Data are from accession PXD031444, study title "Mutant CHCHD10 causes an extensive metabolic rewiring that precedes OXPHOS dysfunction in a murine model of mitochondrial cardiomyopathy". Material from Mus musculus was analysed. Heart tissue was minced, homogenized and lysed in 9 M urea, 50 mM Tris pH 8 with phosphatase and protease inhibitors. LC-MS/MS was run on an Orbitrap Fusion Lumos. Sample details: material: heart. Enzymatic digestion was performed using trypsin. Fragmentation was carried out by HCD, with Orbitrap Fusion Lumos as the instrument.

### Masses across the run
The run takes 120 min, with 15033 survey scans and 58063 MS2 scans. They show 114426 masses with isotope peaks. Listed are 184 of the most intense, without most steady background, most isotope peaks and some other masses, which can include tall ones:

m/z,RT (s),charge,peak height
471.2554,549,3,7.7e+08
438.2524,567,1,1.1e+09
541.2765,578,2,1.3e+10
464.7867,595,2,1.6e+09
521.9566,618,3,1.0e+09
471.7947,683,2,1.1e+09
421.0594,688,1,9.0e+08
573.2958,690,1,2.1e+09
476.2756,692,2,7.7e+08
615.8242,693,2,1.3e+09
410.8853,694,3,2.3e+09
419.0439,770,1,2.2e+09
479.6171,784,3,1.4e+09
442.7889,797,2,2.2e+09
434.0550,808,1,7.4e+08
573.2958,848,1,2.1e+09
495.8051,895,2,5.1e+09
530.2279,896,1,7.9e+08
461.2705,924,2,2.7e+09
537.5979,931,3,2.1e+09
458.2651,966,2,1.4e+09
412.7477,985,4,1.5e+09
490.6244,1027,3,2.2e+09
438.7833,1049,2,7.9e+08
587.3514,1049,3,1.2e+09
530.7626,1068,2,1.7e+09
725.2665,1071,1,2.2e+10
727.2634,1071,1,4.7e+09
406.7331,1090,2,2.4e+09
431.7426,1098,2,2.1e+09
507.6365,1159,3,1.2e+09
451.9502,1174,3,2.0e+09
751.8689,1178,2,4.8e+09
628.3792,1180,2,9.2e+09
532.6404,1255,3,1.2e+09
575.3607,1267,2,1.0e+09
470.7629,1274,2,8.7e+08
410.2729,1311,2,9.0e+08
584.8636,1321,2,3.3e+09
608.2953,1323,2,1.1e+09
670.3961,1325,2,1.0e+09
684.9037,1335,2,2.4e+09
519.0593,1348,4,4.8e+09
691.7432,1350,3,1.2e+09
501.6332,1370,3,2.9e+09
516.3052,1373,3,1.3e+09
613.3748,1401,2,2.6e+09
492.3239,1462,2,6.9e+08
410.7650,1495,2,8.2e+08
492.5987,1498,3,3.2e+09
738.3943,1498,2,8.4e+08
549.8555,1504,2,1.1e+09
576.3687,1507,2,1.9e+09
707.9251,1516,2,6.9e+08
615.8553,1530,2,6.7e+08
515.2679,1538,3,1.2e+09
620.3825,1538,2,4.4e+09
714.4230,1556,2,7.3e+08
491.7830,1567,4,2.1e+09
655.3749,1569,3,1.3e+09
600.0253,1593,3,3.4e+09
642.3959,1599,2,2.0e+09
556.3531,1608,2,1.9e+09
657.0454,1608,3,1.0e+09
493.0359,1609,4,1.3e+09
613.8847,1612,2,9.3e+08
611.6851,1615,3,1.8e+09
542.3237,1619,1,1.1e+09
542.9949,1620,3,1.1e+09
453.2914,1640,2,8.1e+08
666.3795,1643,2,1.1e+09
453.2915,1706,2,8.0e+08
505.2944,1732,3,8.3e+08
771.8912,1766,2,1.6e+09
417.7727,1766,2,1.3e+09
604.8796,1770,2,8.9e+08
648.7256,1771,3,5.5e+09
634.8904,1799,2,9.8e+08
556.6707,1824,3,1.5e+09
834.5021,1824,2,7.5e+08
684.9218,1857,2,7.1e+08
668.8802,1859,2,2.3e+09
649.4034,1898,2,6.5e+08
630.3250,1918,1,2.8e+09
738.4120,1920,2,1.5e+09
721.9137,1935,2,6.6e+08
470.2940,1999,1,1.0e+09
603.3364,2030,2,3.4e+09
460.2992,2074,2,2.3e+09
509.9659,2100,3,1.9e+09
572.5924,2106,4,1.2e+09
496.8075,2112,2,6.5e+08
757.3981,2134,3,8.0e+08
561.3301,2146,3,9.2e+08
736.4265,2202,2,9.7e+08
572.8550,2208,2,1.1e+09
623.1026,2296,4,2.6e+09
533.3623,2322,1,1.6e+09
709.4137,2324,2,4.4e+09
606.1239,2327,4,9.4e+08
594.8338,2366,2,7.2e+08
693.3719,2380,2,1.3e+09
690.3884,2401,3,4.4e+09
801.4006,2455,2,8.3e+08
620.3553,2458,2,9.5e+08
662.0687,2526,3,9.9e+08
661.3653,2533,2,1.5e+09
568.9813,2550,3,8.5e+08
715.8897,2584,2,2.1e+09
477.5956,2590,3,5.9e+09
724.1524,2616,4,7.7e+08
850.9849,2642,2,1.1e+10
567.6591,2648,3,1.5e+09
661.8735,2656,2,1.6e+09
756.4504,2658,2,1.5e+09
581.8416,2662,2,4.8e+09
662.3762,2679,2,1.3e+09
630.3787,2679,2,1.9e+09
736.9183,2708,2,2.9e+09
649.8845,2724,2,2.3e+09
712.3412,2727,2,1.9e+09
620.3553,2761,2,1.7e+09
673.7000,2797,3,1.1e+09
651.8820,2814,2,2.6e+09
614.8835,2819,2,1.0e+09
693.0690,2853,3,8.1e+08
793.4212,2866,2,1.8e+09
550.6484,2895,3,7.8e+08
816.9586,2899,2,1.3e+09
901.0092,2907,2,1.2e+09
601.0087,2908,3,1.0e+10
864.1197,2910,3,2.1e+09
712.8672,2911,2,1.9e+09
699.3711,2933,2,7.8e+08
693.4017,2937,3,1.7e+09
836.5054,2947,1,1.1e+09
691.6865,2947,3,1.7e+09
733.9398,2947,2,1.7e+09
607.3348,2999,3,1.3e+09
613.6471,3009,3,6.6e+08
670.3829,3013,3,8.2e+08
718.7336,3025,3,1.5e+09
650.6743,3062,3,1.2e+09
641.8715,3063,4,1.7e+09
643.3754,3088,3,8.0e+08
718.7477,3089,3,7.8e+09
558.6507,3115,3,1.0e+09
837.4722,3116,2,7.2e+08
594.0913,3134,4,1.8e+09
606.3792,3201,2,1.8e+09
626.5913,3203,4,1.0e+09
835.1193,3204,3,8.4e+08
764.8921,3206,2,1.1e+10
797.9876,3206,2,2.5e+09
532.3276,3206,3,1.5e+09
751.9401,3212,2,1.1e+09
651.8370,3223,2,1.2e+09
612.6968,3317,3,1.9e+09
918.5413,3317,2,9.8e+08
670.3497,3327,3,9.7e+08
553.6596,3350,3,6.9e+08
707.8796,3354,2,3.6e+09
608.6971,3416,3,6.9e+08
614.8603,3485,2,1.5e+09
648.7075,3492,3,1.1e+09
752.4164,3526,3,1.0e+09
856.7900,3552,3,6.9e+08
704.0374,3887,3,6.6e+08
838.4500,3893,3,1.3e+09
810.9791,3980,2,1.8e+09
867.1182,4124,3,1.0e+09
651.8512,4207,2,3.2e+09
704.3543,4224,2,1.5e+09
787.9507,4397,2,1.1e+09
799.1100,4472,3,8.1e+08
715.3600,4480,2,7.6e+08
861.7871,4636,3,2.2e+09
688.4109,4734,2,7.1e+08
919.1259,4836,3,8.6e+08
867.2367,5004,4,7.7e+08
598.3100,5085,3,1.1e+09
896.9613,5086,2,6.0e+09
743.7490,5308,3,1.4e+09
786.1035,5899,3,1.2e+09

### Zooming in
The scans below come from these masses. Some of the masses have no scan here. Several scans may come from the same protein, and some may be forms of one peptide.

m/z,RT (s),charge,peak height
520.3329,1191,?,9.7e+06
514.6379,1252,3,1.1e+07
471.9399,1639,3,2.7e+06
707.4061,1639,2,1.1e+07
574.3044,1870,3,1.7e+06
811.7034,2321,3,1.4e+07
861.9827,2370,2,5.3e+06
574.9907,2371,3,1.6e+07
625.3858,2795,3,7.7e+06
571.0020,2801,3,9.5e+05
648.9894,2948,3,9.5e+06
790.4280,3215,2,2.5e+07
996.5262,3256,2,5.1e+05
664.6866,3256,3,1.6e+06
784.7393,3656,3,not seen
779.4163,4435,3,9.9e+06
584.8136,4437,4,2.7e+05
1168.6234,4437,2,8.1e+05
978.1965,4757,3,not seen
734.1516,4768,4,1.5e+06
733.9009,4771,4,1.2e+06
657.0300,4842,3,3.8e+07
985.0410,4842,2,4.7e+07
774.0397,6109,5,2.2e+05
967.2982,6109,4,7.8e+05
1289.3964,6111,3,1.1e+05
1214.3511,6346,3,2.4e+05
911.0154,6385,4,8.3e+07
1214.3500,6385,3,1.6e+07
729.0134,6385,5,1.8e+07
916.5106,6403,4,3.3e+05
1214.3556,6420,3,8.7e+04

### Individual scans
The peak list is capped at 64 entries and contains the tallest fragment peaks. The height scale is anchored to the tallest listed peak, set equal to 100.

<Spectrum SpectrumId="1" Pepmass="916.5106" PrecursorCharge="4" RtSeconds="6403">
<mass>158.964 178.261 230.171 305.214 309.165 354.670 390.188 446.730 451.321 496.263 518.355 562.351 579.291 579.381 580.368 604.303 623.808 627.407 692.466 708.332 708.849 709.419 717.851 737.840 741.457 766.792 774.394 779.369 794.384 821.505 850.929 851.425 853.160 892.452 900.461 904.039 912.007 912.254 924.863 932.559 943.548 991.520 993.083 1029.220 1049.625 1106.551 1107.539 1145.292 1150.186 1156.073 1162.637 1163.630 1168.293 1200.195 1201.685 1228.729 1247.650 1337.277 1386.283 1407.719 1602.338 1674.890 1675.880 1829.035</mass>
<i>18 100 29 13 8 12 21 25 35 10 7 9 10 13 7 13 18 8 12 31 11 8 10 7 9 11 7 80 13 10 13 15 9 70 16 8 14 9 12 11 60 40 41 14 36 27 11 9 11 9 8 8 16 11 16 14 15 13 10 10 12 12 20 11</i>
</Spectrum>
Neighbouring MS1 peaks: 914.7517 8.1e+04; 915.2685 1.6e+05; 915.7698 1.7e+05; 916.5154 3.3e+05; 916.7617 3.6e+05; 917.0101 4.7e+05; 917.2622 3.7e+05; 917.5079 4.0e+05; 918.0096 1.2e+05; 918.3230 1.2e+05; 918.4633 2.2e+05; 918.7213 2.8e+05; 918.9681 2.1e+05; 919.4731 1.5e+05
Assignments: y1 +K(+304.21) = 451.321, y2 +Q = 579.381, y3 +L = 692.466, y4 +E = 821.505, y5²⁺ +K(+304.21) = 627.407, y7²⁺ +EV = 741.457, y11²⁺ = 943.548, y12²⁺ +V = 993.083, y13²⁺ +L = 1049.625, y15³⁺ +SL = 766.792, y16²⁺ +T = 1200.195, y17²⁺ +G = 1228.729, y18³⁺ +T = 853.160, y20²⁺ +VD = 1386.283, b3 +(+304.21)-GGC(+57.02) = 579.291, b4 +E = 708.332, b5 +A = 779.369, b6 +I = 892.452, b7 +V = 991.520, b8 +D = 1106.551, y2-NH3 = 562.351, parent-H2O⁴⁺ = 912.007, parent-NH3⁴⁺ = 912.254, intact tag = 305.214
Best hit: (+304.21)-GGC(+57.02)EAIVDTGTSLLVGPVEEVK(+304.21)ELQK(+304.21), carrying a sodium ion in place of a proton (+21.982 Da) at an undetermined site
Match confidence: 90%
Other contenders: none
Protein: Cathepsin D (Ctsd, P18242)

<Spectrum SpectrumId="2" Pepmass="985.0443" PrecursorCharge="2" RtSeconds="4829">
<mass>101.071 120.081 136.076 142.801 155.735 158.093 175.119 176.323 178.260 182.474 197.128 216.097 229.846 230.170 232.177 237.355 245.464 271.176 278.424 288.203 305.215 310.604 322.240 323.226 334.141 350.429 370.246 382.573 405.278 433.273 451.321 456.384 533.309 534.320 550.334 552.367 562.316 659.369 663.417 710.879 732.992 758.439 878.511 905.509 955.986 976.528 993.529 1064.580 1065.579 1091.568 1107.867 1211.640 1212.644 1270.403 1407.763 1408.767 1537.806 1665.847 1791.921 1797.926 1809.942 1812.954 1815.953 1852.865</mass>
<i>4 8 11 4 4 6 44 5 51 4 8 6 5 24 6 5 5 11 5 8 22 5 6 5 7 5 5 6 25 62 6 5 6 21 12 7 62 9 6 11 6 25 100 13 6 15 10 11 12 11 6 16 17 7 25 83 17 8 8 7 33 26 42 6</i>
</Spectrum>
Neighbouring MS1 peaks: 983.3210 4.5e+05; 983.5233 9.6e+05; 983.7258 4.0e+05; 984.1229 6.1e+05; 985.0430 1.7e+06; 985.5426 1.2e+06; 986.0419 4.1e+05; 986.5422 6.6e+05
Assignments: y1 +R = 175.119, y2 +L = 288.203, y4 +YV = 550.334, y5 +L = 663.417, y7 +TN = 878.511, y8 +D = 993.529, y9 +A = 1064.580, y10 +F = 1211.640, y12 +PV = 1407.763, b1 +(+304.21)-Q = 433.273, b2 +E = 562.316, b3 +P = 659.369, b4 +V = 758.439, b5 +F = 905.509, b7 +AD = 1091.568, y1-NH3 = 158.093, y2-NH3 = 271.176, y3-NH3 = 370.246, y4-NH3 = 533.309, a1 = 405.278, a2 = 534.320, internal PV = 197.128, internal TN = 216.097, internal FAD = 334.141, Imm-Q = 101.071, Imm-F = 120.081, Imm-Y = 136.076, intact tag = 305.215, y9 isotope = 1065.579, y10 isotope = 1212.644
Best hit: (+304.21)-QEPVFADTNLYVLR
Match confidence: 99%
Other contenders: none
Protein: Histone-lysine N-methyltransferase Smyd1 (Smyd1, P97443)

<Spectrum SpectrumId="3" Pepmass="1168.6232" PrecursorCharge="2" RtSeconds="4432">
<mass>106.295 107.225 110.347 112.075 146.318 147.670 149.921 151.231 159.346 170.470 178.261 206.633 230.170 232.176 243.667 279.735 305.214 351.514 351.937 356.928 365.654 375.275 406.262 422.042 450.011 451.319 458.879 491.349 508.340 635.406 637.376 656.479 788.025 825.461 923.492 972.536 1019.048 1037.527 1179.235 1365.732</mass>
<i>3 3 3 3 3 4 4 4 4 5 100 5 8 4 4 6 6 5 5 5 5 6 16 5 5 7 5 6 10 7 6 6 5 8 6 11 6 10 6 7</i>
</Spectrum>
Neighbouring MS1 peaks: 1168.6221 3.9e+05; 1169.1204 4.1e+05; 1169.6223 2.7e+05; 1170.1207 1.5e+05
Assignments: y1 +K(+304.21) = 451.319, y2 +G = 508.340, y3 +E = 637.376, y5 +TS = 825.461, y6 +F = 972.536, b1 +(+304.21)-T = 406.262, b6 = 923.492, b7 +N = 1037.527, a2 = 491.349, intact tag = 305.214
Best hit: (+304.21)-TIGSMENVEVFTSEGK(+304.21)
Match confidence: 99%
Other contenders: none
Protein: Histone-lysine N-methyltransferase Smyd1 (Smyd1, P97443)

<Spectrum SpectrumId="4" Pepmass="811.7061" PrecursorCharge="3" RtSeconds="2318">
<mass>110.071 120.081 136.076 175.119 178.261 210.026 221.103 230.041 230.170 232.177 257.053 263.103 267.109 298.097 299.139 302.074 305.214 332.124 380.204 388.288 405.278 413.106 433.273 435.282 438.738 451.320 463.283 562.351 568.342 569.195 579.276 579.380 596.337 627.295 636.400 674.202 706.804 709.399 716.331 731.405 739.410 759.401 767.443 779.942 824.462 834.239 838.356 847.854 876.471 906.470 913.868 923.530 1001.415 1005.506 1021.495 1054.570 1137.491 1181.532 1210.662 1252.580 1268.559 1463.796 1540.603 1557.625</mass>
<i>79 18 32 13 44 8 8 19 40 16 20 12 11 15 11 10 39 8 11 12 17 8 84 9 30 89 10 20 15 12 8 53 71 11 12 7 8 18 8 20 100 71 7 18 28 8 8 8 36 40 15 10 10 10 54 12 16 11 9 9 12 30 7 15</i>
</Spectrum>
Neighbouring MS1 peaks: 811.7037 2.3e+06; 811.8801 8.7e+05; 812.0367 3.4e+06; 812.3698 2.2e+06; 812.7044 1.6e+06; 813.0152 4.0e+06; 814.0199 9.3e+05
Assignments: y1 +K(+304.21) = 451.320, y2 +Q = 579.380, y3 +C(+57.02) = 739.410, y4 +H = 876.471, y4²⁺ = 438.738, y5 +E = 1005.506, y7 +SC(+57.02) = 1252.580, y8²⁺ +C(+57.02) = 706.804, b1 +(+304.21)-Q = 433.273, b2 +Y = 596.337, b3 +Y = 759.401, b4 +F = 906.470, b5 +D = 1021.495, b6 +C(+57.02) = 1181.532, b7 +S = 1268.559, b9 +C(+57.02)E = 1557.625, b10²⁺ +H = 847.854, y2-NH3 = 562.351, b9-NH3 = 1540.603, a1 = 405.278, a2 = 568.342, a3 = 731.405, internal FD = 263.103, internal EH = 267.109, internal HC(+57.02) = 298.097, Imm-H = 110.071, Imm-F = 120.081, Imm-Y = 136.076, intact tag = 305.214
Best hit: (+304.21)-QYYFDC(+57.02)SC(+57.02)EHC(+57.02)QK(+304.21)
Match confidence: 99%
Other contenders: none
Protein: Histone-lysine N-methyltransferase Smyd1 (Smyd1, P97443)

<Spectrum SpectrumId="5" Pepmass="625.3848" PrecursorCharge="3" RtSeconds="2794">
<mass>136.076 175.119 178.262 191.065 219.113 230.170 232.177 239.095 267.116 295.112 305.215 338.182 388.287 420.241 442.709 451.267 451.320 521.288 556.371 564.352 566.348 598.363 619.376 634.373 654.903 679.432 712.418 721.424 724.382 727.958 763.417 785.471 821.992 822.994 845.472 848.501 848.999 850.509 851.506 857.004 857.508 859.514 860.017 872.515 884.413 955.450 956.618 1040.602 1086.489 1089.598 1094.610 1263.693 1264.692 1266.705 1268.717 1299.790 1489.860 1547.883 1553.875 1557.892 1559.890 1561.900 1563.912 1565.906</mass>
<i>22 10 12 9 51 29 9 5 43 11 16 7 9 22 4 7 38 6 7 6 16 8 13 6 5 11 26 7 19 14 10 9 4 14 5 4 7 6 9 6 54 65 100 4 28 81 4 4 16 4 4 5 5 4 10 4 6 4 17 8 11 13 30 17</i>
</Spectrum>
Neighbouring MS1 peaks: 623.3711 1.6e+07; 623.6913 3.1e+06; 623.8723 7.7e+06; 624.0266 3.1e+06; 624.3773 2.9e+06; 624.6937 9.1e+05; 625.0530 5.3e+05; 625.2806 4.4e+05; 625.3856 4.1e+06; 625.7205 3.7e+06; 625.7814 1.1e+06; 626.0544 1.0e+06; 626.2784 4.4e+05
Assignments: y1 +K(+304.21) = 451.320, y2 +D = 566.348, y3 +I = 679.432, y4²⁺ +K(+304.21) = 556.371, y7²⁺ +TLE = 727.958, b1 +(+304.21)-D = 420.241, b2 +T = 521.288, b3 +L = 634.373, b4 +E = 763.417, b5²⁺ +K(+304.21) = 598.363, b6²⁺ +I = 654.903, b7²⁺ +D = 712.418, intact tag = 305.215
Best hit: (+304.21)-DTLEK(+304.21)IDK(+304.21)
Match confidence: 99%
Other contenders: none
Protein: Histone-lysine N-methyltransferase Smyd1 (Smyd1, P97443)

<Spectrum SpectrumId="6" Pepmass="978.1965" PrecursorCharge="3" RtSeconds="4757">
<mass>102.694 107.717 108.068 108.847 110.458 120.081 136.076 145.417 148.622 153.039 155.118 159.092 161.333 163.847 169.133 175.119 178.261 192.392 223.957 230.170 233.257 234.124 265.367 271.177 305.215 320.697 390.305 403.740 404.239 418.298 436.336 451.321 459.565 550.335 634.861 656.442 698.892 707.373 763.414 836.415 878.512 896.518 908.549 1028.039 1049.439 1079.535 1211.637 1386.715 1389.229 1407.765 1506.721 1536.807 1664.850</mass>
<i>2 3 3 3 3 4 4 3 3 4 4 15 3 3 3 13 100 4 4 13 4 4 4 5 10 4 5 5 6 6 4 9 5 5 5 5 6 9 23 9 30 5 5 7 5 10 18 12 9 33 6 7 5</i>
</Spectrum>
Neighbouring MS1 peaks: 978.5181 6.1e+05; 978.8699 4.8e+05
Compared with scan 2, the neutral mass is about 963.49 Da heavier. The peaks in common include scan 2's y1, y4, y7, y10 and y12.
Assignments: y1 +R = 175.119, y4 +YVL = 550.335, y7 +TNL = 878.512, y10 +FAD = 1211.637, y12 +PV = 1407.765, y13 +E = 1536.807, y14 +Q = 1664.850, b3 +(+304.21)-EC(+57.02)L = 707.373, b4 +E = 836.415, b5²⁺ +K(+304.21) = 634.861, b6²⁺ +Q = 698.892, b7²⁺ +E = 763.414, b12²⁺ = 1028.039, y2-NH3 = 271.177, Imm-F = 120.081, Imm-Y = 136.076, intact tag = 305.215
Best hit: (+304.21)-EC(+57.02)LEK(+304.21)QEPVFADTNLYVLR
Match confidence: 99%
Other contenders: none
Protein: Histone-lysine N-methyltransferase Smyd1 (Smyd1, P97443)

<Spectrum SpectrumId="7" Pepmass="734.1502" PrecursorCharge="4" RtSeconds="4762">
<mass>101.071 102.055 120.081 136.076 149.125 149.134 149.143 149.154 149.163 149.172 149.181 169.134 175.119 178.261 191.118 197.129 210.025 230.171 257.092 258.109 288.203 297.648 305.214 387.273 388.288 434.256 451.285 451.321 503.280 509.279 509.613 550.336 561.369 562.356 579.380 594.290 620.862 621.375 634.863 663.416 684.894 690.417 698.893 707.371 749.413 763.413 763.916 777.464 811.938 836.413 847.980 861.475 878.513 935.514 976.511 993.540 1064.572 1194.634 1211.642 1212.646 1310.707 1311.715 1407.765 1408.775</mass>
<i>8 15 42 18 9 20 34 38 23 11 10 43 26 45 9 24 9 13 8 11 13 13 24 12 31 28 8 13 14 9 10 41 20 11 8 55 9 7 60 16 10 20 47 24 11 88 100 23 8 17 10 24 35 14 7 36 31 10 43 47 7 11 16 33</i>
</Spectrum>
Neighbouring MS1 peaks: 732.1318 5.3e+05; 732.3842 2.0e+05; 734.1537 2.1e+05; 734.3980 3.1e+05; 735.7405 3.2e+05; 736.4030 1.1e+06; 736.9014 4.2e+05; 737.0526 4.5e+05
Assignments: y1 +R = 175.119, y2 +L = 288.203, y3 +V = 387.273, y4 +Y = 550.336, y5 +L = 663.416, y6 +N = 777.464, y7 +T = 878.513, y8 +D = 993.540, y9 +A = 1064.572, y10 +F = 1211.642, y11 +V = 1310.707, y12 +P = 1407.765, b1 +(+304.21)-E = 434.256, b2 +C(+57.02) = 594.290, b3 +L = 707.371, b4 +E = 836.413, b5²⁺ +K(+304.21) = 634.863, b6²⁺ +Q = 698.893, b7²⁺ +E = 763.413, b8²⁺ +P = 811.938, b9²⁺ +V = 861.475, y8-NH3 = 976.511, internal PV-CO = 169.134, internal PV = 197.129, internal QE = 258.109, internal K(+304.21)Q = 561.369, internal EK(+304.21) = 562.356, Imm-Q = 101.071, Imm-E = 102.055, Imm-F = 120.081, Imm-Y = 136.076, intact tag = 305.214, b7²⁺ isotope = 763.916, y10 isotope = 1212.646, y11 isotope = 1311.715, y12 isotope = 1408.775
Best hit: (+304.21)-EC(+57.02)LEK(+304.21)QEPVFADTNLYVLR isolated at M+1
Match confidence: 99%
Other contenders: none
Protein: Histone-lysine N-methyltransferase Smyd1 (Smyd1, P97443)

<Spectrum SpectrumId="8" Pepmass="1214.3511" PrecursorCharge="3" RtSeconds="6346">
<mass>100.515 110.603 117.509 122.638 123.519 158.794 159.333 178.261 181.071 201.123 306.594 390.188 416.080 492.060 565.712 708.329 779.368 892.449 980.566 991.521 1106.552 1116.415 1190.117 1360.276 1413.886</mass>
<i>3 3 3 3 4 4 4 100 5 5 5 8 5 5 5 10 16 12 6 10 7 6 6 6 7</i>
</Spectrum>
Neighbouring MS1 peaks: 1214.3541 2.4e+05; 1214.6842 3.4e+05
Relative to scan 1, this peptide measures about 21.98 Da lighter. Recurring here: scan 1's b4, b5, b6, b7 and b8.
Assignments: b4 = 708.329, b5 +A = 779.368, b6 +I = 892.449, b7 +V = 991.521, b8 +D = 1106.552
Best hit: (+304.21)-GGC(+57.02)EAIVDTGTSLLVGPVEEVK(+304.21)ELQK(+304.21)
Match confidence: 60%
Other contenders: none of these [40%]
Protein: Cathepsin D (Ctsd, P18242), if the peptide is right

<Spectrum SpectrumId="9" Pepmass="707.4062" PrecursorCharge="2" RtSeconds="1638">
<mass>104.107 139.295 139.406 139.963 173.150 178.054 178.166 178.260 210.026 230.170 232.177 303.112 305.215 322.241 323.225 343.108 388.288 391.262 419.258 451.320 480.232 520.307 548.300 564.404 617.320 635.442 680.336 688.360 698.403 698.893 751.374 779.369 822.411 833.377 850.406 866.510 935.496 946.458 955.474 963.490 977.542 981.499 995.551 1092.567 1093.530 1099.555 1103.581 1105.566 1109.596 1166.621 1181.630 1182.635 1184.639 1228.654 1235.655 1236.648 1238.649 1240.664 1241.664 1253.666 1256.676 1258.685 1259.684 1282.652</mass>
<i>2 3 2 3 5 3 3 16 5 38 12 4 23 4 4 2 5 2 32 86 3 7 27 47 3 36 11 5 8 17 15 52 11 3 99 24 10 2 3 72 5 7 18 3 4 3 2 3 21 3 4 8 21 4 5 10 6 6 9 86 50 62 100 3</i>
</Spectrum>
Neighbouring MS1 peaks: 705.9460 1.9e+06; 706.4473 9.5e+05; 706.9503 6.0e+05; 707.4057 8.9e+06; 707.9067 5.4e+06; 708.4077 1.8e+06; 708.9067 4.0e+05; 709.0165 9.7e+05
Assignments: y1 +K(+304.21) = 451.320, y2 +I = 564.404, y3 +A = 635.442, y5 +C(+57.02)A = 866.510, y6 +E = 995.551, b1 +(+304.21)-N = 419.258, b2 +E = 548.300, b4 +C(+57.02)A = 779.369, b5 +A = 850.406, b6 +I = 963.490, y6-H2O = 977.542, b5-NH3 = 833.377, b6-NH3 = 946.458, a1 = 391.262, a2 = 520.307, a3 = 680.336, a4 = 751.374, a5 = 822.411, a6 = 935.496, parent-H2O²⁺ = 698.403, parent-NH3²⁺ = 698.893, internal C(+57.02)AA = 303.112, intact tag = 305.215
Best hit: (+304.21)-NEC(+57.02)AAIK(+304.21)
Match confidence: 95%
Other contenders: none
Protein: Histone-lysine N-methyltransferase Smyd1 (Smyd1, P97443)

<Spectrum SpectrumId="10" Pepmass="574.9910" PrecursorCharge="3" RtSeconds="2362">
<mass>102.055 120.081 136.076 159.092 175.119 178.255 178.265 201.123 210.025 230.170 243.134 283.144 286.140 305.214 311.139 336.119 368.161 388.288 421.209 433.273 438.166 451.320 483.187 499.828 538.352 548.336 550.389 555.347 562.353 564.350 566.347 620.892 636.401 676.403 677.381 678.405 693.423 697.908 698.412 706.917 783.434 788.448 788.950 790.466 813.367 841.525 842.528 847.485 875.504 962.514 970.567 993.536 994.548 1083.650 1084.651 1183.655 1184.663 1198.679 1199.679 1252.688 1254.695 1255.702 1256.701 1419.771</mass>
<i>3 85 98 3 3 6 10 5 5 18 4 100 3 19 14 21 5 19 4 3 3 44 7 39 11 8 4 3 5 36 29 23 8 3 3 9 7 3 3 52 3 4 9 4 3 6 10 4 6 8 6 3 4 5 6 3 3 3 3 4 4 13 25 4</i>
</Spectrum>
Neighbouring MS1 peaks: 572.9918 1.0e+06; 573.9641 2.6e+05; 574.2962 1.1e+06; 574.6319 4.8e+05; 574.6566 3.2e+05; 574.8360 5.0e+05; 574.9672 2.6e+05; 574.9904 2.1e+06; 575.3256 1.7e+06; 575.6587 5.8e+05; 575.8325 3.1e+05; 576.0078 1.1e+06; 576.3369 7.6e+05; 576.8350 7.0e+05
Assignments: y1 +K(+304.21) = 451.320, y2 +D = 566.347, y3²⁺ +K(+304.21) = 499.828, y4²⁺ +E = 564.350, y5²⁺ +L = 620.892, y6²⁺ +D = 678.405, y7²⁺ +G = 706.917, y8²⁺ +Y = 788.448, b2 +FY = 311.139, b3 +G = 368.161, b4 +D = 483.187, y2-H2O = 548.336, y4-H2O²⁺ = 555.347, y7-H2O²⁺ = 697.908, a2 = 283.144, internal LE = 243.134, internal GDL = 286.140, internal YGD = 336.119, internal EK(+304.21) = 562.353, internal EK(+304.21)D = 677.381, internal DLEK(+304.21) = 790.466, Imm-E = 102.055, Imm-F = 120.081, Imm-Y = 136.076, intact tag = 305.214, y7-H2O²⁺ isotope = 698.412
Best hit: FYGDLEK(+304.21)DK(+304.21)
Match confidence: 99%
Other contenders: none
Protein: Calreticulin (Calr, P14211)

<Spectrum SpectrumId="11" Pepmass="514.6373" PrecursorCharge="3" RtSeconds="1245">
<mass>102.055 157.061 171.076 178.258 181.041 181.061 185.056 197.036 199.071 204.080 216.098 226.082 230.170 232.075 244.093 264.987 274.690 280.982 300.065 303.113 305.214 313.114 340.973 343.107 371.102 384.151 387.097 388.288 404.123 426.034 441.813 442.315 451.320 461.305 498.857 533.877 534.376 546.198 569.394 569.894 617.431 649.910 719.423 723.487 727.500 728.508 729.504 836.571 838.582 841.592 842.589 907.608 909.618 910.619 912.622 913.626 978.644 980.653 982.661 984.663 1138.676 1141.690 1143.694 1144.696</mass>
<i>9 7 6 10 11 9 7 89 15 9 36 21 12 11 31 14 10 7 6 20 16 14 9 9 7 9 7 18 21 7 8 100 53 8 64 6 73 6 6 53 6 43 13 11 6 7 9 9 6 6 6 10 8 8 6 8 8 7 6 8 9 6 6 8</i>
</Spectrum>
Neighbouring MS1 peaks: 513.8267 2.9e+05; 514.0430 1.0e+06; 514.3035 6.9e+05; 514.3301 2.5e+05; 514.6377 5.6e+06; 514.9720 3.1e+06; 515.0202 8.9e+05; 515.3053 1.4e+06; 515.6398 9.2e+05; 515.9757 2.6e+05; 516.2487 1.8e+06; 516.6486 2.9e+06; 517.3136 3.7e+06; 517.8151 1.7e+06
Assignments: y1 +K(+304.21) = 451.320, y2²⁺ +K(+304.21) = 442.315, y3²⁺ +I = 498.857, y4²⁺ +A = 534.376, y5²⁺ +A = 569.894, y6²⁺ +C(+57.02) = 649.910, b2 +NE = 244.093, b3 +C(+57.02) = 404.123, b5 +AA = 546.198, b2-H2O = 226.082, b3-NH3 = 387.097, a2 = 216.098, internal C(+57.02)A-CO = 204.080, internal C(+57.02)A = 232.075, internal C(+57.02)AA = 303.113, internal AIK(+304.21) = 617.431, Imm-E = 102.055, intact tag = 305.214
Best hit: NEC(+57.02)AAIK(+304.21)K(+304.21)
Match confidence: 99%
Other contenders: none
Protein: Histone-lysine N-methyltransferase Smyd1 (Smyd1, P97443)

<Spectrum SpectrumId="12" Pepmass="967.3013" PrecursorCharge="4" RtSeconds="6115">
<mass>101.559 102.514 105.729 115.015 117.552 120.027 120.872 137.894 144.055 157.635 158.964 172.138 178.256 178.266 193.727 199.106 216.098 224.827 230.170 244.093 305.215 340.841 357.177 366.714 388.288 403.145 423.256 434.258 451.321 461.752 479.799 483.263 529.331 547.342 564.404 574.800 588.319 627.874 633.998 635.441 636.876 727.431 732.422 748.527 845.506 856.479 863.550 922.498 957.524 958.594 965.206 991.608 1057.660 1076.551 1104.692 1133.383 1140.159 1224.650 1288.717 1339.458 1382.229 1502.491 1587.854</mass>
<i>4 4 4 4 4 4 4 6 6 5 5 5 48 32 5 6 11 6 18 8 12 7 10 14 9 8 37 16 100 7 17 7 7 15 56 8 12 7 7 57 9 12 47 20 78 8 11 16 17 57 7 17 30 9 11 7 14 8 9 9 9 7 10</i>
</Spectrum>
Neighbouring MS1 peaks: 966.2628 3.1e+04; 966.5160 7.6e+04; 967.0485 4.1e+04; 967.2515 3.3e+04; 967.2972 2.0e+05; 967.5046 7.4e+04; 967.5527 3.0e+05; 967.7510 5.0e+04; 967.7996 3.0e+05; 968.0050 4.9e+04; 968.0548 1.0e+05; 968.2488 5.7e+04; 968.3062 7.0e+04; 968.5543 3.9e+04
Assignments: y1 +K(+304.21) = 451.321, y2 +L = 564.404, y3 +A = 635.441, y4 +I = 748.527, y5 +D = 863.550, y6 +Q = 991.608, y7 +I = 1104.692, y15²⁺ = 1140.159, b1 +(+304.21)-E = 434.258, b2 +I = 547.342, b4 +GQ = 732.422, b5 +L = 845.506, b6 +I = 958.594, b7 +V = 1057.660, b12 = 1587.854, b17²⁺ = 1224.650, y18-H2O²⁺ = 1288.717, b2-H2O = 529.331, internal QS = 216.098, internal QD = 244.093, internal IQD = 357.177, internal SAED = 403.145, intact tag = 305.215
Best hit: (+304.21)-EIGQLIVQSAEDPEK(+304.21)SDSQVIQDIALK(+304.21)
Match confidence: 99%
Other contenders: none
Protein: DENN domain-containing protein 10 (Dennd10, Q9D8N2)

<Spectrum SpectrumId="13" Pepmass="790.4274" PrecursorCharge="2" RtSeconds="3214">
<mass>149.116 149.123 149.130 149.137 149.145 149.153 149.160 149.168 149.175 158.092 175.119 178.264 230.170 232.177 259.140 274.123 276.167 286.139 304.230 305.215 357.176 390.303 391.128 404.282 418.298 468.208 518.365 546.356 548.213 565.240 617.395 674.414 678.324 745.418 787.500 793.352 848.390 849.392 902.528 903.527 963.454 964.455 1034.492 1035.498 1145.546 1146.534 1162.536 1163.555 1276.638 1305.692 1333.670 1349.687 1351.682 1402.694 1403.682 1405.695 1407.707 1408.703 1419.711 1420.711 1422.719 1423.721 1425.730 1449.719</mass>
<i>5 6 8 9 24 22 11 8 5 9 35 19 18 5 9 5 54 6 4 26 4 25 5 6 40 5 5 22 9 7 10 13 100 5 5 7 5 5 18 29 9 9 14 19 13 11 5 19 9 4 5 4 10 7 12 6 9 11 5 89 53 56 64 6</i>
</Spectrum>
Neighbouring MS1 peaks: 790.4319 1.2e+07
Assignments: y1 +R = 175.119, y2 +T = 276.167, y4 +C(+57.02)E = 565.240, y5 +L = 678.324, y6 +D = 793.352, y8 +GI = 963.454, y9 +A = 1034.492, b1 +(+304.21)-L = 418.298, b2 +Q = 546.356, b3 +A = 617.395, b4 +G = 674.414, b5 +I = 787.500, b6 +D = 902.528, y1-NH3 = 158.092, y2-NH3 = 259.140, y4-NH3 = 548.213, a1 = 390.303, a2 = 518.365, internal GID = 286.139, internal AGID = 357.176, internal C(+57.02)ET = 391.128, intact tag = 305.215, y8 isotope = 964.455
Best hit: (+304.21)-LQAGIDLC(+57.02)ETR
Match confidence: 99%
Other contenders: none
Protein: Isoaspartyl peptidase/L-asparaginase (Asrgl1, Q8C0M9)

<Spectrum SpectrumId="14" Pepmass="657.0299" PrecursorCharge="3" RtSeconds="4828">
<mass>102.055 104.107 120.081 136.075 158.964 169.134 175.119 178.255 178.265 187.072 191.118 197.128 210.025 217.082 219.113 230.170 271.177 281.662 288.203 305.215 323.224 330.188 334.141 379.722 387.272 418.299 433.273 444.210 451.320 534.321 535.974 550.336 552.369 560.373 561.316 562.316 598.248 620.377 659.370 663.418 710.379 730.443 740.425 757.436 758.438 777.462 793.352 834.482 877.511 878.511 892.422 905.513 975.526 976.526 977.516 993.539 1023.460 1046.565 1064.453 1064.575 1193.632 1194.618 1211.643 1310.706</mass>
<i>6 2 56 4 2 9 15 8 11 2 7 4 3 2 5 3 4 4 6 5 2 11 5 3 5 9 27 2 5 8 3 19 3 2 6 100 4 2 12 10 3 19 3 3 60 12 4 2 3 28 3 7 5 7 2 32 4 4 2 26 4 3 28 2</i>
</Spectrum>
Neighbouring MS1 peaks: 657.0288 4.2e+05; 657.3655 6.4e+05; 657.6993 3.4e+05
Same neutral mass as scan 2, in a different charge state and at about the same time. Recurring here: scan 2's y1, y2, y4, y5, y7, y8, y9 and y10.
Assignments: y1 +R = 175.119, y2 +L = 288.203, y3 +V = 387.272, y4 +Y = 550.336, y5 +L = 663.418, y6 +N = 777.462, y7 +T = 878.511, y8 +D = 993.539, y9 +A = 1064.575, y10 +F = 1211.643, y11 +V = 1310.706, b1 +(+304.21)-Q = 433.273, b2 +E = 562.316, b3 +P = 659.370, b4 +V = 758.438, b5 +F = 905.513, y2-NH3 = 271.177, y8-H2O = 975.526, y9-H2O = 1046.565, y10-H2O = 1193.632, y10-NH3 = 1194.618, b4-H2O = 740.425, a2 = 534.321, a4 = 730.443, a5 = 877.511, internal PV-CO = 169.134, internal AD = 187.072, internal FA-CO = 191.118, internal PV = 197.128, internal DT = 217.082, internal FA = 219.113, internal FAD = 334.141, internal DTNL = 444.210, Imm-E = 102.055, Imm-F = 120.081, Imm-Y = 136.075, intact tag = 305.215
Best hit: (+304.21)-QEPVFADTNLYVLR
Match confidence: 99%
Other contenders: none
Protein: Histone-lysine N-methyltransferase Smyd1 (Smyd1, P97443)

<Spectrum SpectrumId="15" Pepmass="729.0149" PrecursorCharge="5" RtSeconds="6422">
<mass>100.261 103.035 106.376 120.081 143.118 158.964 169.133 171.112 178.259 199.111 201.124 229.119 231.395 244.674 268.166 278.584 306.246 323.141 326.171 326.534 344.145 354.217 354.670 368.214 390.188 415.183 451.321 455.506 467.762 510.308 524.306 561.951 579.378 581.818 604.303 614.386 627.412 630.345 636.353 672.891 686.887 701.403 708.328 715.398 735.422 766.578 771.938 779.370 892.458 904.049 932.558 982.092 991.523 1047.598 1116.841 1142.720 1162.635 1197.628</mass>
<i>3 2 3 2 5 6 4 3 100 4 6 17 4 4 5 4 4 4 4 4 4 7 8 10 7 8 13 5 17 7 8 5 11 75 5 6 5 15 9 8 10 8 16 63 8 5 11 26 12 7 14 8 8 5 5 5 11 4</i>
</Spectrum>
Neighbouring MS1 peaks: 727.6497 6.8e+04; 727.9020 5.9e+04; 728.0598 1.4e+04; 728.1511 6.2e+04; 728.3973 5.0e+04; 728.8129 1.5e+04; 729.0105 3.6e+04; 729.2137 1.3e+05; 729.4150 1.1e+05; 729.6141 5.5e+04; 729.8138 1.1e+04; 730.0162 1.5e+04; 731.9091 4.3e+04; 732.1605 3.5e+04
Relative to scan 1, this peptide measures about 21.98 Da lighter. Shared peaks include scan 1's b4, b5, b6, b7, y1, y2 and y5²⁺. Moved by the same mass, divided by the ion's charge: scan 1's y11²⁺ to 932.558, y12²⁺ to 982.092.
Assignments: y1 +K(+304.21) = 451.321, y2 +Q = 579.378, y5²⁺ +K(+304.21)EL = 627.412, y10²⁺ = 904.049, y11²⁺ +G = 932.558, y12²⁺ +V = 982.092, b4 = 708.328, b5 +A = 779.370, b6 +I = 892.458, b7 +V = 991.523
Best hit: (+304.21)-GGC(+57.02)EAIVDTGTSLLVGPVEEVK(+304.21)ELQK(+304.21)
Match confidence: 90%
Other contenders: none
Protein: Cathepsin D (Ctsd, P18242)

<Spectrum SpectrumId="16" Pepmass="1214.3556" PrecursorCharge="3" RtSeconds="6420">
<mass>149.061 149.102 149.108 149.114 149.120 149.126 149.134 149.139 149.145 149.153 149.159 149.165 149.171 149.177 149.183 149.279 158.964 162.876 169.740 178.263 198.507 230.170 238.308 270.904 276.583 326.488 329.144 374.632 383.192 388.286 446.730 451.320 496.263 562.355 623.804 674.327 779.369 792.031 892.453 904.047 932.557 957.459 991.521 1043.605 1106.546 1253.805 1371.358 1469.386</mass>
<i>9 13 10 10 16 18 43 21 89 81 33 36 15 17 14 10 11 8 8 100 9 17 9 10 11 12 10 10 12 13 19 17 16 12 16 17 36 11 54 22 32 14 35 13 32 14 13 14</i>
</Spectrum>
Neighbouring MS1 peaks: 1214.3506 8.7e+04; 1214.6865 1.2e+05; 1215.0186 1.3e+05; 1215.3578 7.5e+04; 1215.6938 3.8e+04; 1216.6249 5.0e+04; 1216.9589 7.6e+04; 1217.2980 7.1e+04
The same neutral mass as scan 15, in a different charge state and at about the same time. Recurring here: that scan's b5, b6, b7, y1, y10²⁺ and y11²⁺.
Assignments: y1 +K(+304.21) = 451.320, y5 = 1253.805, y10²⁺ = 904.047, y11²⁺ +G = 932.557, b5 = 779.369, b6 +I = 892.453, b7 +V = 991.521, b8 +D = 1106.546, y2-NH3 = 562.355, internal GPVE = 383.192
Best hit: (+304.21)-GGC(+57.02)EAIVDTGTSLLVGPVEEVK(+304.21)ELQK(+304.21)
Match confidence: 90%
Other contenders: none
Protein: Cathepsin D (Ctsd, P18242)

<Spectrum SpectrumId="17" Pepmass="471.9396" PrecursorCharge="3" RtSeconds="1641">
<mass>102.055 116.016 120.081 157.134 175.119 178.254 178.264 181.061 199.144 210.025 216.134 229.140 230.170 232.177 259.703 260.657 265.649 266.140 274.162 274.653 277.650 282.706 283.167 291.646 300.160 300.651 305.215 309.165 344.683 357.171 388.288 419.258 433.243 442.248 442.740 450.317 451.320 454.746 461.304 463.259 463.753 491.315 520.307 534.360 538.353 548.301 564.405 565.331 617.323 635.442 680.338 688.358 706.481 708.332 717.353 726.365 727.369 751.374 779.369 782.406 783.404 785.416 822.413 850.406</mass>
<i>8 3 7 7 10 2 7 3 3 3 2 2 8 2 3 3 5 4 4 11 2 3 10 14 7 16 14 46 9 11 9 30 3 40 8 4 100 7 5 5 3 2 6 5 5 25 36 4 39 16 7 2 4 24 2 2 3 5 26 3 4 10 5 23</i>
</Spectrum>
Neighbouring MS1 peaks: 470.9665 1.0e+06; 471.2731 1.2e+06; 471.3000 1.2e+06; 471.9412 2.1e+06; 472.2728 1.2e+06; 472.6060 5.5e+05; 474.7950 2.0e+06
Same neutral mass as scan 9, at another charge and at about the same time. The peaks in common include scan 9's b1, b2, b4, b5, y1, y2 and y3.
Assignments: y1 +K(+304.21) = 451.320, y2 +I = 564.405, y2²⁺ = 282.706, y3 +A = 635.442, y4 +A = 706.481, b1 +(+304.21)-N = 419.258, b2 +E = 548.301, b3 +C(+57.02) = 708.332, b4 +A = 779.369, b5 +A = 850.406, a2 = 520.307, a3 = 680.338, a4 = 751.374, a5 = 822.413, Imm-E = 102.055, intact tag = 305.215
Best hit: (+304.21)-NEC(+57.02)AAIK(+304.21)
Match confidence: 99%
Other contenders: none
Protein: Histone-lysine N-methyltransferase Smyd1 (Smyd1, P97443)

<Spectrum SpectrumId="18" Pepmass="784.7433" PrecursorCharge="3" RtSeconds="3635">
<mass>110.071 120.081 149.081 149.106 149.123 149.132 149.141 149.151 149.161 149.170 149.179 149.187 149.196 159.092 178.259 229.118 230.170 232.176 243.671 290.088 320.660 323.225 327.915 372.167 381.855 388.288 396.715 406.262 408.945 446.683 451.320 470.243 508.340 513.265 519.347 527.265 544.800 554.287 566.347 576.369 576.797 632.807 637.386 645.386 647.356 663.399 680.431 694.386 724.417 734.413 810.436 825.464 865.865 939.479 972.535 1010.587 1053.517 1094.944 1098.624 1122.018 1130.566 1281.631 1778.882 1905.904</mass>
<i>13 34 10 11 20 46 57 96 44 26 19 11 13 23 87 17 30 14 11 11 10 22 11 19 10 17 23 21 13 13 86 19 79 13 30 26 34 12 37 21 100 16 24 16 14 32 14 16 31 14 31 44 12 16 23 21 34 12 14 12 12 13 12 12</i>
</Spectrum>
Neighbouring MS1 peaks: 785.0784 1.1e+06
Relative to scan 3, this peptide measures about 15.98 Da heavier. The peaks in common include scan 3's b1, y1, y2, y3, y5 and y6. Moved by the same mass: that scan's b6 to 939.479, b7 to 1053.517.
Assignments: y1 +K(+304.21) = 451.320, y2 +G = 508.340, y3 +E = 637.386, y4 +S = 724.417, y5 +T = 825.464, y6 +F = 972.535, b1 +(+304.21)-T = 406.262, b2 +I = 519.347, b3 +G = 576.369, b4 +S = 663.399, b5 +M(+15.99) = 810.436, b6 +E = 939.479, b7 +N = 1053.517, b9 +VE = 1281.631, b4-H2O = 645.386, Imm-F = 120.081
Best hit: (+304.21)-TIGSM(+15.99)ENVEVFTSEGK(+304.21)
Match confidence: 90%
Other contenders: none
Protein: Histone-lysine N-methyltransferase Smyd1 (Smyd1, P97443)

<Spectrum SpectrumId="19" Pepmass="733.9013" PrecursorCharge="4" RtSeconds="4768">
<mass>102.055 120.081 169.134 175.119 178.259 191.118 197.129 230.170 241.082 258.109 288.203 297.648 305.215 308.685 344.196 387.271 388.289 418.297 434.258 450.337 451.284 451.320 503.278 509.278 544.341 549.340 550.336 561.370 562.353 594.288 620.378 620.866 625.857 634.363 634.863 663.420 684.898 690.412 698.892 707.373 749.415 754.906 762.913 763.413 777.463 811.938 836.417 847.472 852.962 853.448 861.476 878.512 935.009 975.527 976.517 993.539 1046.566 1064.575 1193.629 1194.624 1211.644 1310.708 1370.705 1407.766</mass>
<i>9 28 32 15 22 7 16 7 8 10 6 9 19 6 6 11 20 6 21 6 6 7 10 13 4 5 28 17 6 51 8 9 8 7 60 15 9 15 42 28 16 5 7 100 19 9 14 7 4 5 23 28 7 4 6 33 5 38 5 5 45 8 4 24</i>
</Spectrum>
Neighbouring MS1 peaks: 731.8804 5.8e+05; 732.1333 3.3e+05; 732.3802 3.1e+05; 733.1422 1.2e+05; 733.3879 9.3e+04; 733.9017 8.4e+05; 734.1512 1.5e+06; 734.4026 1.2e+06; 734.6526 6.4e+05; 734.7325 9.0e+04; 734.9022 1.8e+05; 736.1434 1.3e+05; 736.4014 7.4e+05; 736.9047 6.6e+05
Same neutral mass as scan 6, at another charge and at about the same time. Recurring here: that scan's b5²⁺, b6²⁺, b7²⁺, y1, y4, y7, y10 and y12.
Assignments: y1 +R = 175.119, y2 +L = 288.203, y3 +V = 387.271, y4 +Y = 550.336, y5 +L = 663.420, y6 +N = 777.463, y7 +T = 878.512, y8 +D = 993.539, y9 +A = 1064.575, y10 +F = 1211.644, y11 +V = 1310.708, y12 +P = 1407.766, b1 +(+304.21)-E = 434.258, b2 +C(+57.02) = 594.288, b3 +L = 707.373, b4 +E = 836.417, b5²⁺ +K(+304.21) = 634.863, b6²⁺ +Q = 698.892, b7²⁺ +E = 763.413, b8²⁺ +P = 811.938, b9²⁺ +V = 861.476, b10²⁺ +F = 935.009, y8-H2O = 975.527, y8-NH3 = 976.517, y9-H2O = 1046.566, y10-H2O = 1193.629, y10-NH3 = 1194.624, b5-H2O²⁺ = 625.857, b7-NH3²⁺ = 754.906, b9-NH3²⁺ = 852.962, internal PV-CO = 169.134, internal PV = 197.129, internal QE = 258.109, internal PVF = 344.196, internal EK(+304.21)-H2O = 544.341, internal K(+304.21)Q = 561.370, internal EK(+304.21) = 562.353, internal EK(+304.21)Q = 690.412, Imm-E = 102.055, Imm-F = 120.081, intact tag = 305.215
Best hit: (+304.21)-EC(+57.02)LEK(+304.21)QEPVFADTNLYVLR
Match confidence: 99%
Other contenders: none
Protein: Histone-lysine N-methyltransferase Smyd1 (Smyd1, P97443)

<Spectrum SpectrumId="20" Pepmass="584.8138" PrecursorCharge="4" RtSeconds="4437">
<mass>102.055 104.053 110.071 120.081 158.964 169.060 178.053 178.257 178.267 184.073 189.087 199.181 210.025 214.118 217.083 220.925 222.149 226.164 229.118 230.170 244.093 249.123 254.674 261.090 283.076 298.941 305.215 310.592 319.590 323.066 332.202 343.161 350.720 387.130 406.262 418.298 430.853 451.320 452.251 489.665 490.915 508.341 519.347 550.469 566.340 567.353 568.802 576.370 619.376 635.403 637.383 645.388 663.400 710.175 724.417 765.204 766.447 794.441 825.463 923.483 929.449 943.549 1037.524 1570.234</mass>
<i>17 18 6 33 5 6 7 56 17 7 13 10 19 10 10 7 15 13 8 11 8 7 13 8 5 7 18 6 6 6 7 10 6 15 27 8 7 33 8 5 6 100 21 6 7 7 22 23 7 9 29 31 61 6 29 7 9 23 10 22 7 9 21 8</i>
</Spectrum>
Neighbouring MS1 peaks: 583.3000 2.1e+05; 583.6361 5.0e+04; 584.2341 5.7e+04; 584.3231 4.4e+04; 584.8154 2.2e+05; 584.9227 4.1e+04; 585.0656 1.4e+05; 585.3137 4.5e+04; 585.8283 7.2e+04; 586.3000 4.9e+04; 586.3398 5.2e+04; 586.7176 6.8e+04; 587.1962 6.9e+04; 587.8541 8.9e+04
The same neutral mass as scan 3, at another charge and at about the same time. Shared peaks include that scan's b1, b6, b7, y1, y2, y3 and y5.
Assignments: y1 +K(+304.21) = 451.320, y1²⁺ = 226.164, y2 +G = 508.341, y2²⁺ = 254.674, y3 +E = 637.383, y4 +S = 724.417, y5 +T = 825.463, b1 +(+304.21)-T = 406.262, b2 +I = 519.347, b3 +G = 576.370, b4 +S = 663.400, b5 +M = 794.441, b6 +E = 923.483, b7 +N = 1037.524, y3-H2O = 619.376, b4-H2O = 645.388, a4 = 635.403, a5 = 766.447, internal TS = 189.087, internal NV = 214.118, internal SE = 217.083, internal VE = 229.118, internal EN = 244.093, internal FT = 249.123, internal ME = 261.090, internal ENV = 343.161, Imm-E = 102.055, Imm-M = 104.053, Imm-F = 120.081, intact tag = 305.215
Best hit: (+304.21)-TIGSMENVEVFTSEGK(+304.21)
Match confidence: 99%
Other contenders: none
Protein: Histone-lysine N-methyltransferase Smyd1 (Smyd1, P97443)

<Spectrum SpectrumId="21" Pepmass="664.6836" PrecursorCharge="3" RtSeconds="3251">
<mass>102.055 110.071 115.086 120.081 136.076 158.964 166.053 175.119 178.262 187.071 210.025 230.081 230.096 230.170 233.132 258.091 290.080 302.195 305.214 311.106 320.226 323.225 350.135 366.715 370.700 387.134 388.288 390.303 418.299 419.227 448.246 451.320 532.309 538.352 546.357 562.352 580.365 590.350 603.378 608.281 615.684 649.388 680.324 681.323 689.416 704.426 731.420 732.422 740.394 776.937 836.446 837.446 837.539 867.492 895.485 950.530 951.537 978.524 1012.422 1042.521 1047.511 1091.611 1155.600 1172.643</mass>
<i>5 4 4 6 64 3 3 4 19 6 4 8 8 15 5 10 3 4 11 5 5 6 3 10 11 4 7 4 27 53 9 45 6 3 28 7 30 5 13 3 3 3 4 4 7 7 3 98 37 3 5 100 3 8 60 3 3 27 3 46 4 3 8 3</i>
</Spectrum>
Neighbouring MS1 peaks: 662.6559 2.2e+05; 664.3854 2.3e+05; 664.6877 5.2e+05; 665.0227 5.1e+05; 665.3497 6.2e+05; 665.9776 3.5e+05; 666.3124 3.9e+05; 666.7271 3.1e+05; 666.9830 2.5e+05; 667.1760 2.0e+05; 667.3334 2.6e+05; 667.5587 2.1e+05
Assignments: y1 +K(+304.21) = 451.320, y2 +E = 580.365, y3 +C(+57.02) = 740.394, y3²⁺ = 370.700, y4 +P = 837.446, y4²⁺ = 419.227, y5 +I = 950.530, b1 +(+304.21)-I = 418.299, b2 +Q = 546.357, b3 +G = 603.378, b4 +E = 732.422, b5 +Y = 895.485, b6 +M(+15.99) = 1042.521, b7 +I = 1155.600, y2-H2O = 562.352, b6-CH4SO = 978.524, b7-CH4SO = 1091.611, a1 = 390.303, a4 = 704.426, a5 = 867.492, internal GE = 187.071, internal PC(+57.02)-CO = 230.096, internal PC(+57.02) = 258.091, internal C(+57.02)E = 290.080, internal YM(+15.99) = 311.106, internal GEY = 350.135, internal PC(+57.02)E = 387.134, Imm-E = 102.055, Imm-Y = 136.076, intact tag = 305.214, y5 isotope = 951.537
Best hit: (+304.21)-IQGEYM(+15.99)IPC(+57.02)EK(+304.21)
Match confidence: 99%
Other contenders: none
Protein: Cathepsin D (Ctsd, P18242)

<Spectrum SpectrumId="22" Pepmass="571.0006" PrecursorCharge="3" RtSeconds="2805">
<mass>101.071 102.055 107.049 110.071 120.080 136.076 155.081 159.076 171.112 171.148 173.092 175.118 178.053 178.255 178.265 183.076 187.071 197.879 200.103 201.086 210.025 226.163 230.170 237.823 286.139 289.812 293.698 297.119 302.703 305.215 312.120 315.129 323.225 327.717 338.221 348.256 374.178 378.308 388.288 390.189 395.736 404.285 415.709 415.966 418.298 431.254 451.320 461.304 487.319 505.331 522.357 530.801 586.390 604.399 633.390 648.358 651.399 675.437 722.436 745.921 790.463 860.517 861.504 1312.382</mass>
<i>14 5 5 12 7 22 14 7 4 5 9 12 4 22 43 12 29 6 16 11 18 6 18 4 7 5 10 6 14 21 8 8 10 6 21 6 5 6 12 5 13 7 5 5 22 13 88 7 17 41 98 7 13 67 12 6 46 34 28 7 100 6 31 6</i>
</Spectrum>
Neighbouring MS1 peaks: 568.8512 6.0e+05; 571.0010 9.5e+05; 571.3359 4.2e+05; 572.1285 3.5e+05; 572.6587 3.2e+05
Assignments: y1 +K(+304.21) = 451.320, y1²⁺ = 226.163, y2 +A = 522.357, y3 +E = 651.399, y4 +A = 722.436, b1 +(+304.21)-L = 418.298, b2 +S = 505.331, b3 +V = 604.399, b4 +A = 675.437, b5 +D = 790.463, b6 +A = 861.504, y3-H2O = 633.390, b2-H2O = 487.319, b3-H2O = 586.390, internal AD-CO = 159.076, internal VA = 171.112, internal AE-CO = 173.092, internal AE-H2O = 183.076, internal AD = 187.071, internal AQ = 200.103, internal AE = 201.086, internal VAD = 286.139, internal DAQ = 315.129, Imm-Q = 101.071, Imm-E = 102.055, intact tag = 305.215
Best hit: (+304.21)-LSVADAQAEAK(+304.21)
Match confidence: 99%
Other contenders: none
Protein: Stalled ribosome sensor GCN1 (Gcn1, E9PVA8)

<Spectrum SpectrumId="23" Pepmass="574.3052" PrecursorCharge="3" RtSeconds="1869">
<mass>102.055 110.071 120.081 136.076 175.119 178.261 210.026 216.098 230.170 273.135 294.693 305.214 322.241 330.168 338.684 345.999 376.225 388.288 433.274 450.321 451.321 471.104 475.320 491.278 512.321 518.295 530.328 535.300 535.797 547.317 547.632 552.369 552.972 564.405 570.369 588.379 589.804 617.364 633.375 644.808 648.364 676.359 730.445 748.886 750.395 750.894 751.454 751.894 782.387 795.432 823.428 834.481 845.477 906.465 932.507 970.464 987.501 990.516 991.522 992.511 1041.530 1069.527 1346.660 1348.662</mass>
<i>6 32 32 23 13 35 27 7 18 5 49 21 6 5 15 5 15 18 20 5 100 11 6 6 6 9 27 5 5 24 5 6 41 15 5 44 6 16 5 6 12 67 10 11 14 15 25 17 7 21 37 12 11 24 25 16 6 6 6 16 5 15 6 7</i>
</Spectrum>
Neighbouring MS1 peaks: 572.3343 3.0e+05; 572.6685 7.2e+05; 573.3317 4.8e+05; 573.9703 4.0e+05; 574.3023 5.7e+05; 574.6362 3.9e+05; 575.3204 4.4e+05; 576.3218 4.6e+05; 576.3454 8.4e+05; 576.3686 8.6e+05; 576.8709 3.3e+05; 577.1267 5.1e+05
Assignments: y1 +K(+304.21) = 451.321, y2 +H = 588.379, y2²⁺ = 294.693, y3²⁺ +Y = 376.225, b1 +(+304.21)-Q = 433.274, b2 +N = 547.317, b3 +E = 676.359, b4 +F = 823.428, b5 +M(+15.99) = 970.464, y2-H2O = 570.369, y4-CH4SO = 834.481, b5-CH4SO = 906.465, b6-CH4SO = 1069.527, a3 = 648.364, a4 = 795.432, parent-CH4SO³⁺ = 552.972, Imm-E = 102.055, Imm-H = 110.071, Imm-F = 120.081, Imm-Y = 136.076, intact tag = 305.214
Best hit: (+304.21)-QNEFM(+15.99)YHK(+304.21)
Match confidence: 99%
Other contenders: none
Protein: Histone-lysine N-methyltransferase Smyd1 (Smyd1, P97443)

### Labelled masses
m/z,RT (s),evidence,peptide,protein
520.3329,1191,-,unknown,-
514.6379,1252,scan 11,NEC(+57.02)AAIK(+304.21)K(+304.21),Smyd1
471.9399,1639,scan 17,(+304.21)-NEC(+57.02)AAIK(+304.21),Smyd1
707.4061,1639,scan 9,(+304.21)-NEC(+57.02)AAIK(+304.21),Smyd1
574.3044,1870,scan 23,(+304.21)-QNEFM(+15.99)YHK(+304.21),Smyd1
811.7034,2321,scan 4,(+304.21)-QYYFDC(+57.02)SC(+57.02)EHC(+57.02)QK(+304.21),Smyd1
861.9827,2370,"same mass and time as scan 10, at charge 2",FYGDLEK(+304.21)DK(+304.21),Calr
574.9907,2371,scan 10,FYGDLEK(+304.21)DK(+304.21),Calr
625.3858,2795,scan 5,(+304.21)-DTLEK(+304.21)IDK(+304.21),Smyd1
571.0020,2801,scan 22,(+304.21)-LSVADAQAEAK(+304.21),Gcn1
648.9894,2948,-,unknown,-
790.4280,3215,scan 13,(+304.21)-LQAGIDLC(+57.02)ETR,Asrgl1
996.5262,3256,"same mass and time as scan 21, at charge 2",(+304.21)-IQGEYM(+15.99)IPC(+57.02)EK(+304.21),Ctsd
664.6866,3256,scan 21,(+304.21)-IQGEYM(+15.99)IPC(+57.02)EK(+304.21),Ctsd
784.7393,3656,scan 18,(+304.21)-TIGSM(+15.99)ENVEVFTSEGK(+304.21),Smyd1
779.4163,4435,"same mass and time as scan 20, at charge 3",(+304.21)-TIGSMENVEVFTSEGK(+304.21),Smyd1
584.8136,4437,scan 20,(+304.21)-TIGSMENVEVFTSEGK(+304.21),Smyd1
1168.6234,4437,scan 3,(+304.21)-TIGSMENVEVFTSEGK(+304.21),Smyd1
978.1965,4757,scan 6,(+304.21)-EC(+57.02)LEK(+304.21)QEPVFADTNLYVLR,Smyd1
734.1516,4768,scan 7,(+304.21)-EC(+57.02)LEK(+304.21)QEPVFADTNLYVLR isolated at M+1,Smyd1
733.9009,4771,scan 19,(+304.21)-EC(+57.02)LEK(+304.21)QEPVFADTNLYVLR,Smyd1
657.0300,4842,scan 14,(+304.21)-QEPVFADTNLYVLR,Smyd1
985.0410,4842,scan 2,(+304.21)-QEPVFADTNLYVLR,Smyd1
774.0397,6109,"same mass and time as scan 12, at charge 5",(+304.21)-EIGQLIVQSAEDPEK(+304.21)SDSQVIQDIALK(+304.21),Dennd10
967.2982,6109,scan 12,(+304.21)-EIGQLIVQSAEDPEK(+304.21)SDSQVIQDIALK(+304.21),Dennd10
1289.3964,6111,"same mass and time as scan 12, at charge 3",(+304.21)-EIGQLIVQSAEDPEK(+304.21)SDSQVIQDIALK(+304.21),Dennd10
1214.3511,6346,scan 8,(+304.21)-GGC(+57.02)EAIVDTGTSLLVGPVEEVK(+304.21)ELQK(+304.21) (uncertain),"Ctsd, if the peptide is right"
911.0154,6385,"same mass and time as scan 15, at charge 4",(+304.21)-GGC(+57.02)EAIVDTGTSLLVGPVEEVK(+304.21)ELQK(+304.21),Ctsd
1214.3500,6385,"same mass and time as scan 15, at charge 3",(+304.21)-GGC(+57.02)EAIVDTGTSLLVGPVEEVK(+304.21)ELQK(+304.21),Ctsd
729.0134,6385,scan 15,(+304.21)-GGC(+57.02)EAIVDTGTSLLVGPVEEVK(+304.21)ELQK(+304.21),Ctsd
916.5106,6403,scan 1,"(+304.21)-GGC(+57.02)EAIVDTGTSLLVGPVEEVK(+304.21)ELQK(+304.21) plus a sodium ion in place of a proton (+21.982 Da), site not determined",Ctsd
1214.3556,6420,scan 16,(+304.21)-GGC(+57.02)EAIVDTGTSLLVGPVEEVK(+304.21)ELQK(+304.21),Ctsd

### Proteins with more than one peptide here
- Scans 1, 15, 16 and 21: 2 peptides of Cathepsin D (Ctsd, P18242). These scans cover residues 286-311 and 319-329 of its 410 residues. Scan 8 may belong here too.
- Scans 2, 3, 4, 5, 6, 7, 9, 11, 14, 17, 18, 19, 20 and 23: 8 peptides of Histone-lysine N-methyltransferase Smyd1 (Smyd1, P97443). These scans cover residues 2-17, 88-95, 269-281, 311-318, 334-352 and 453-460 of its 490 residues.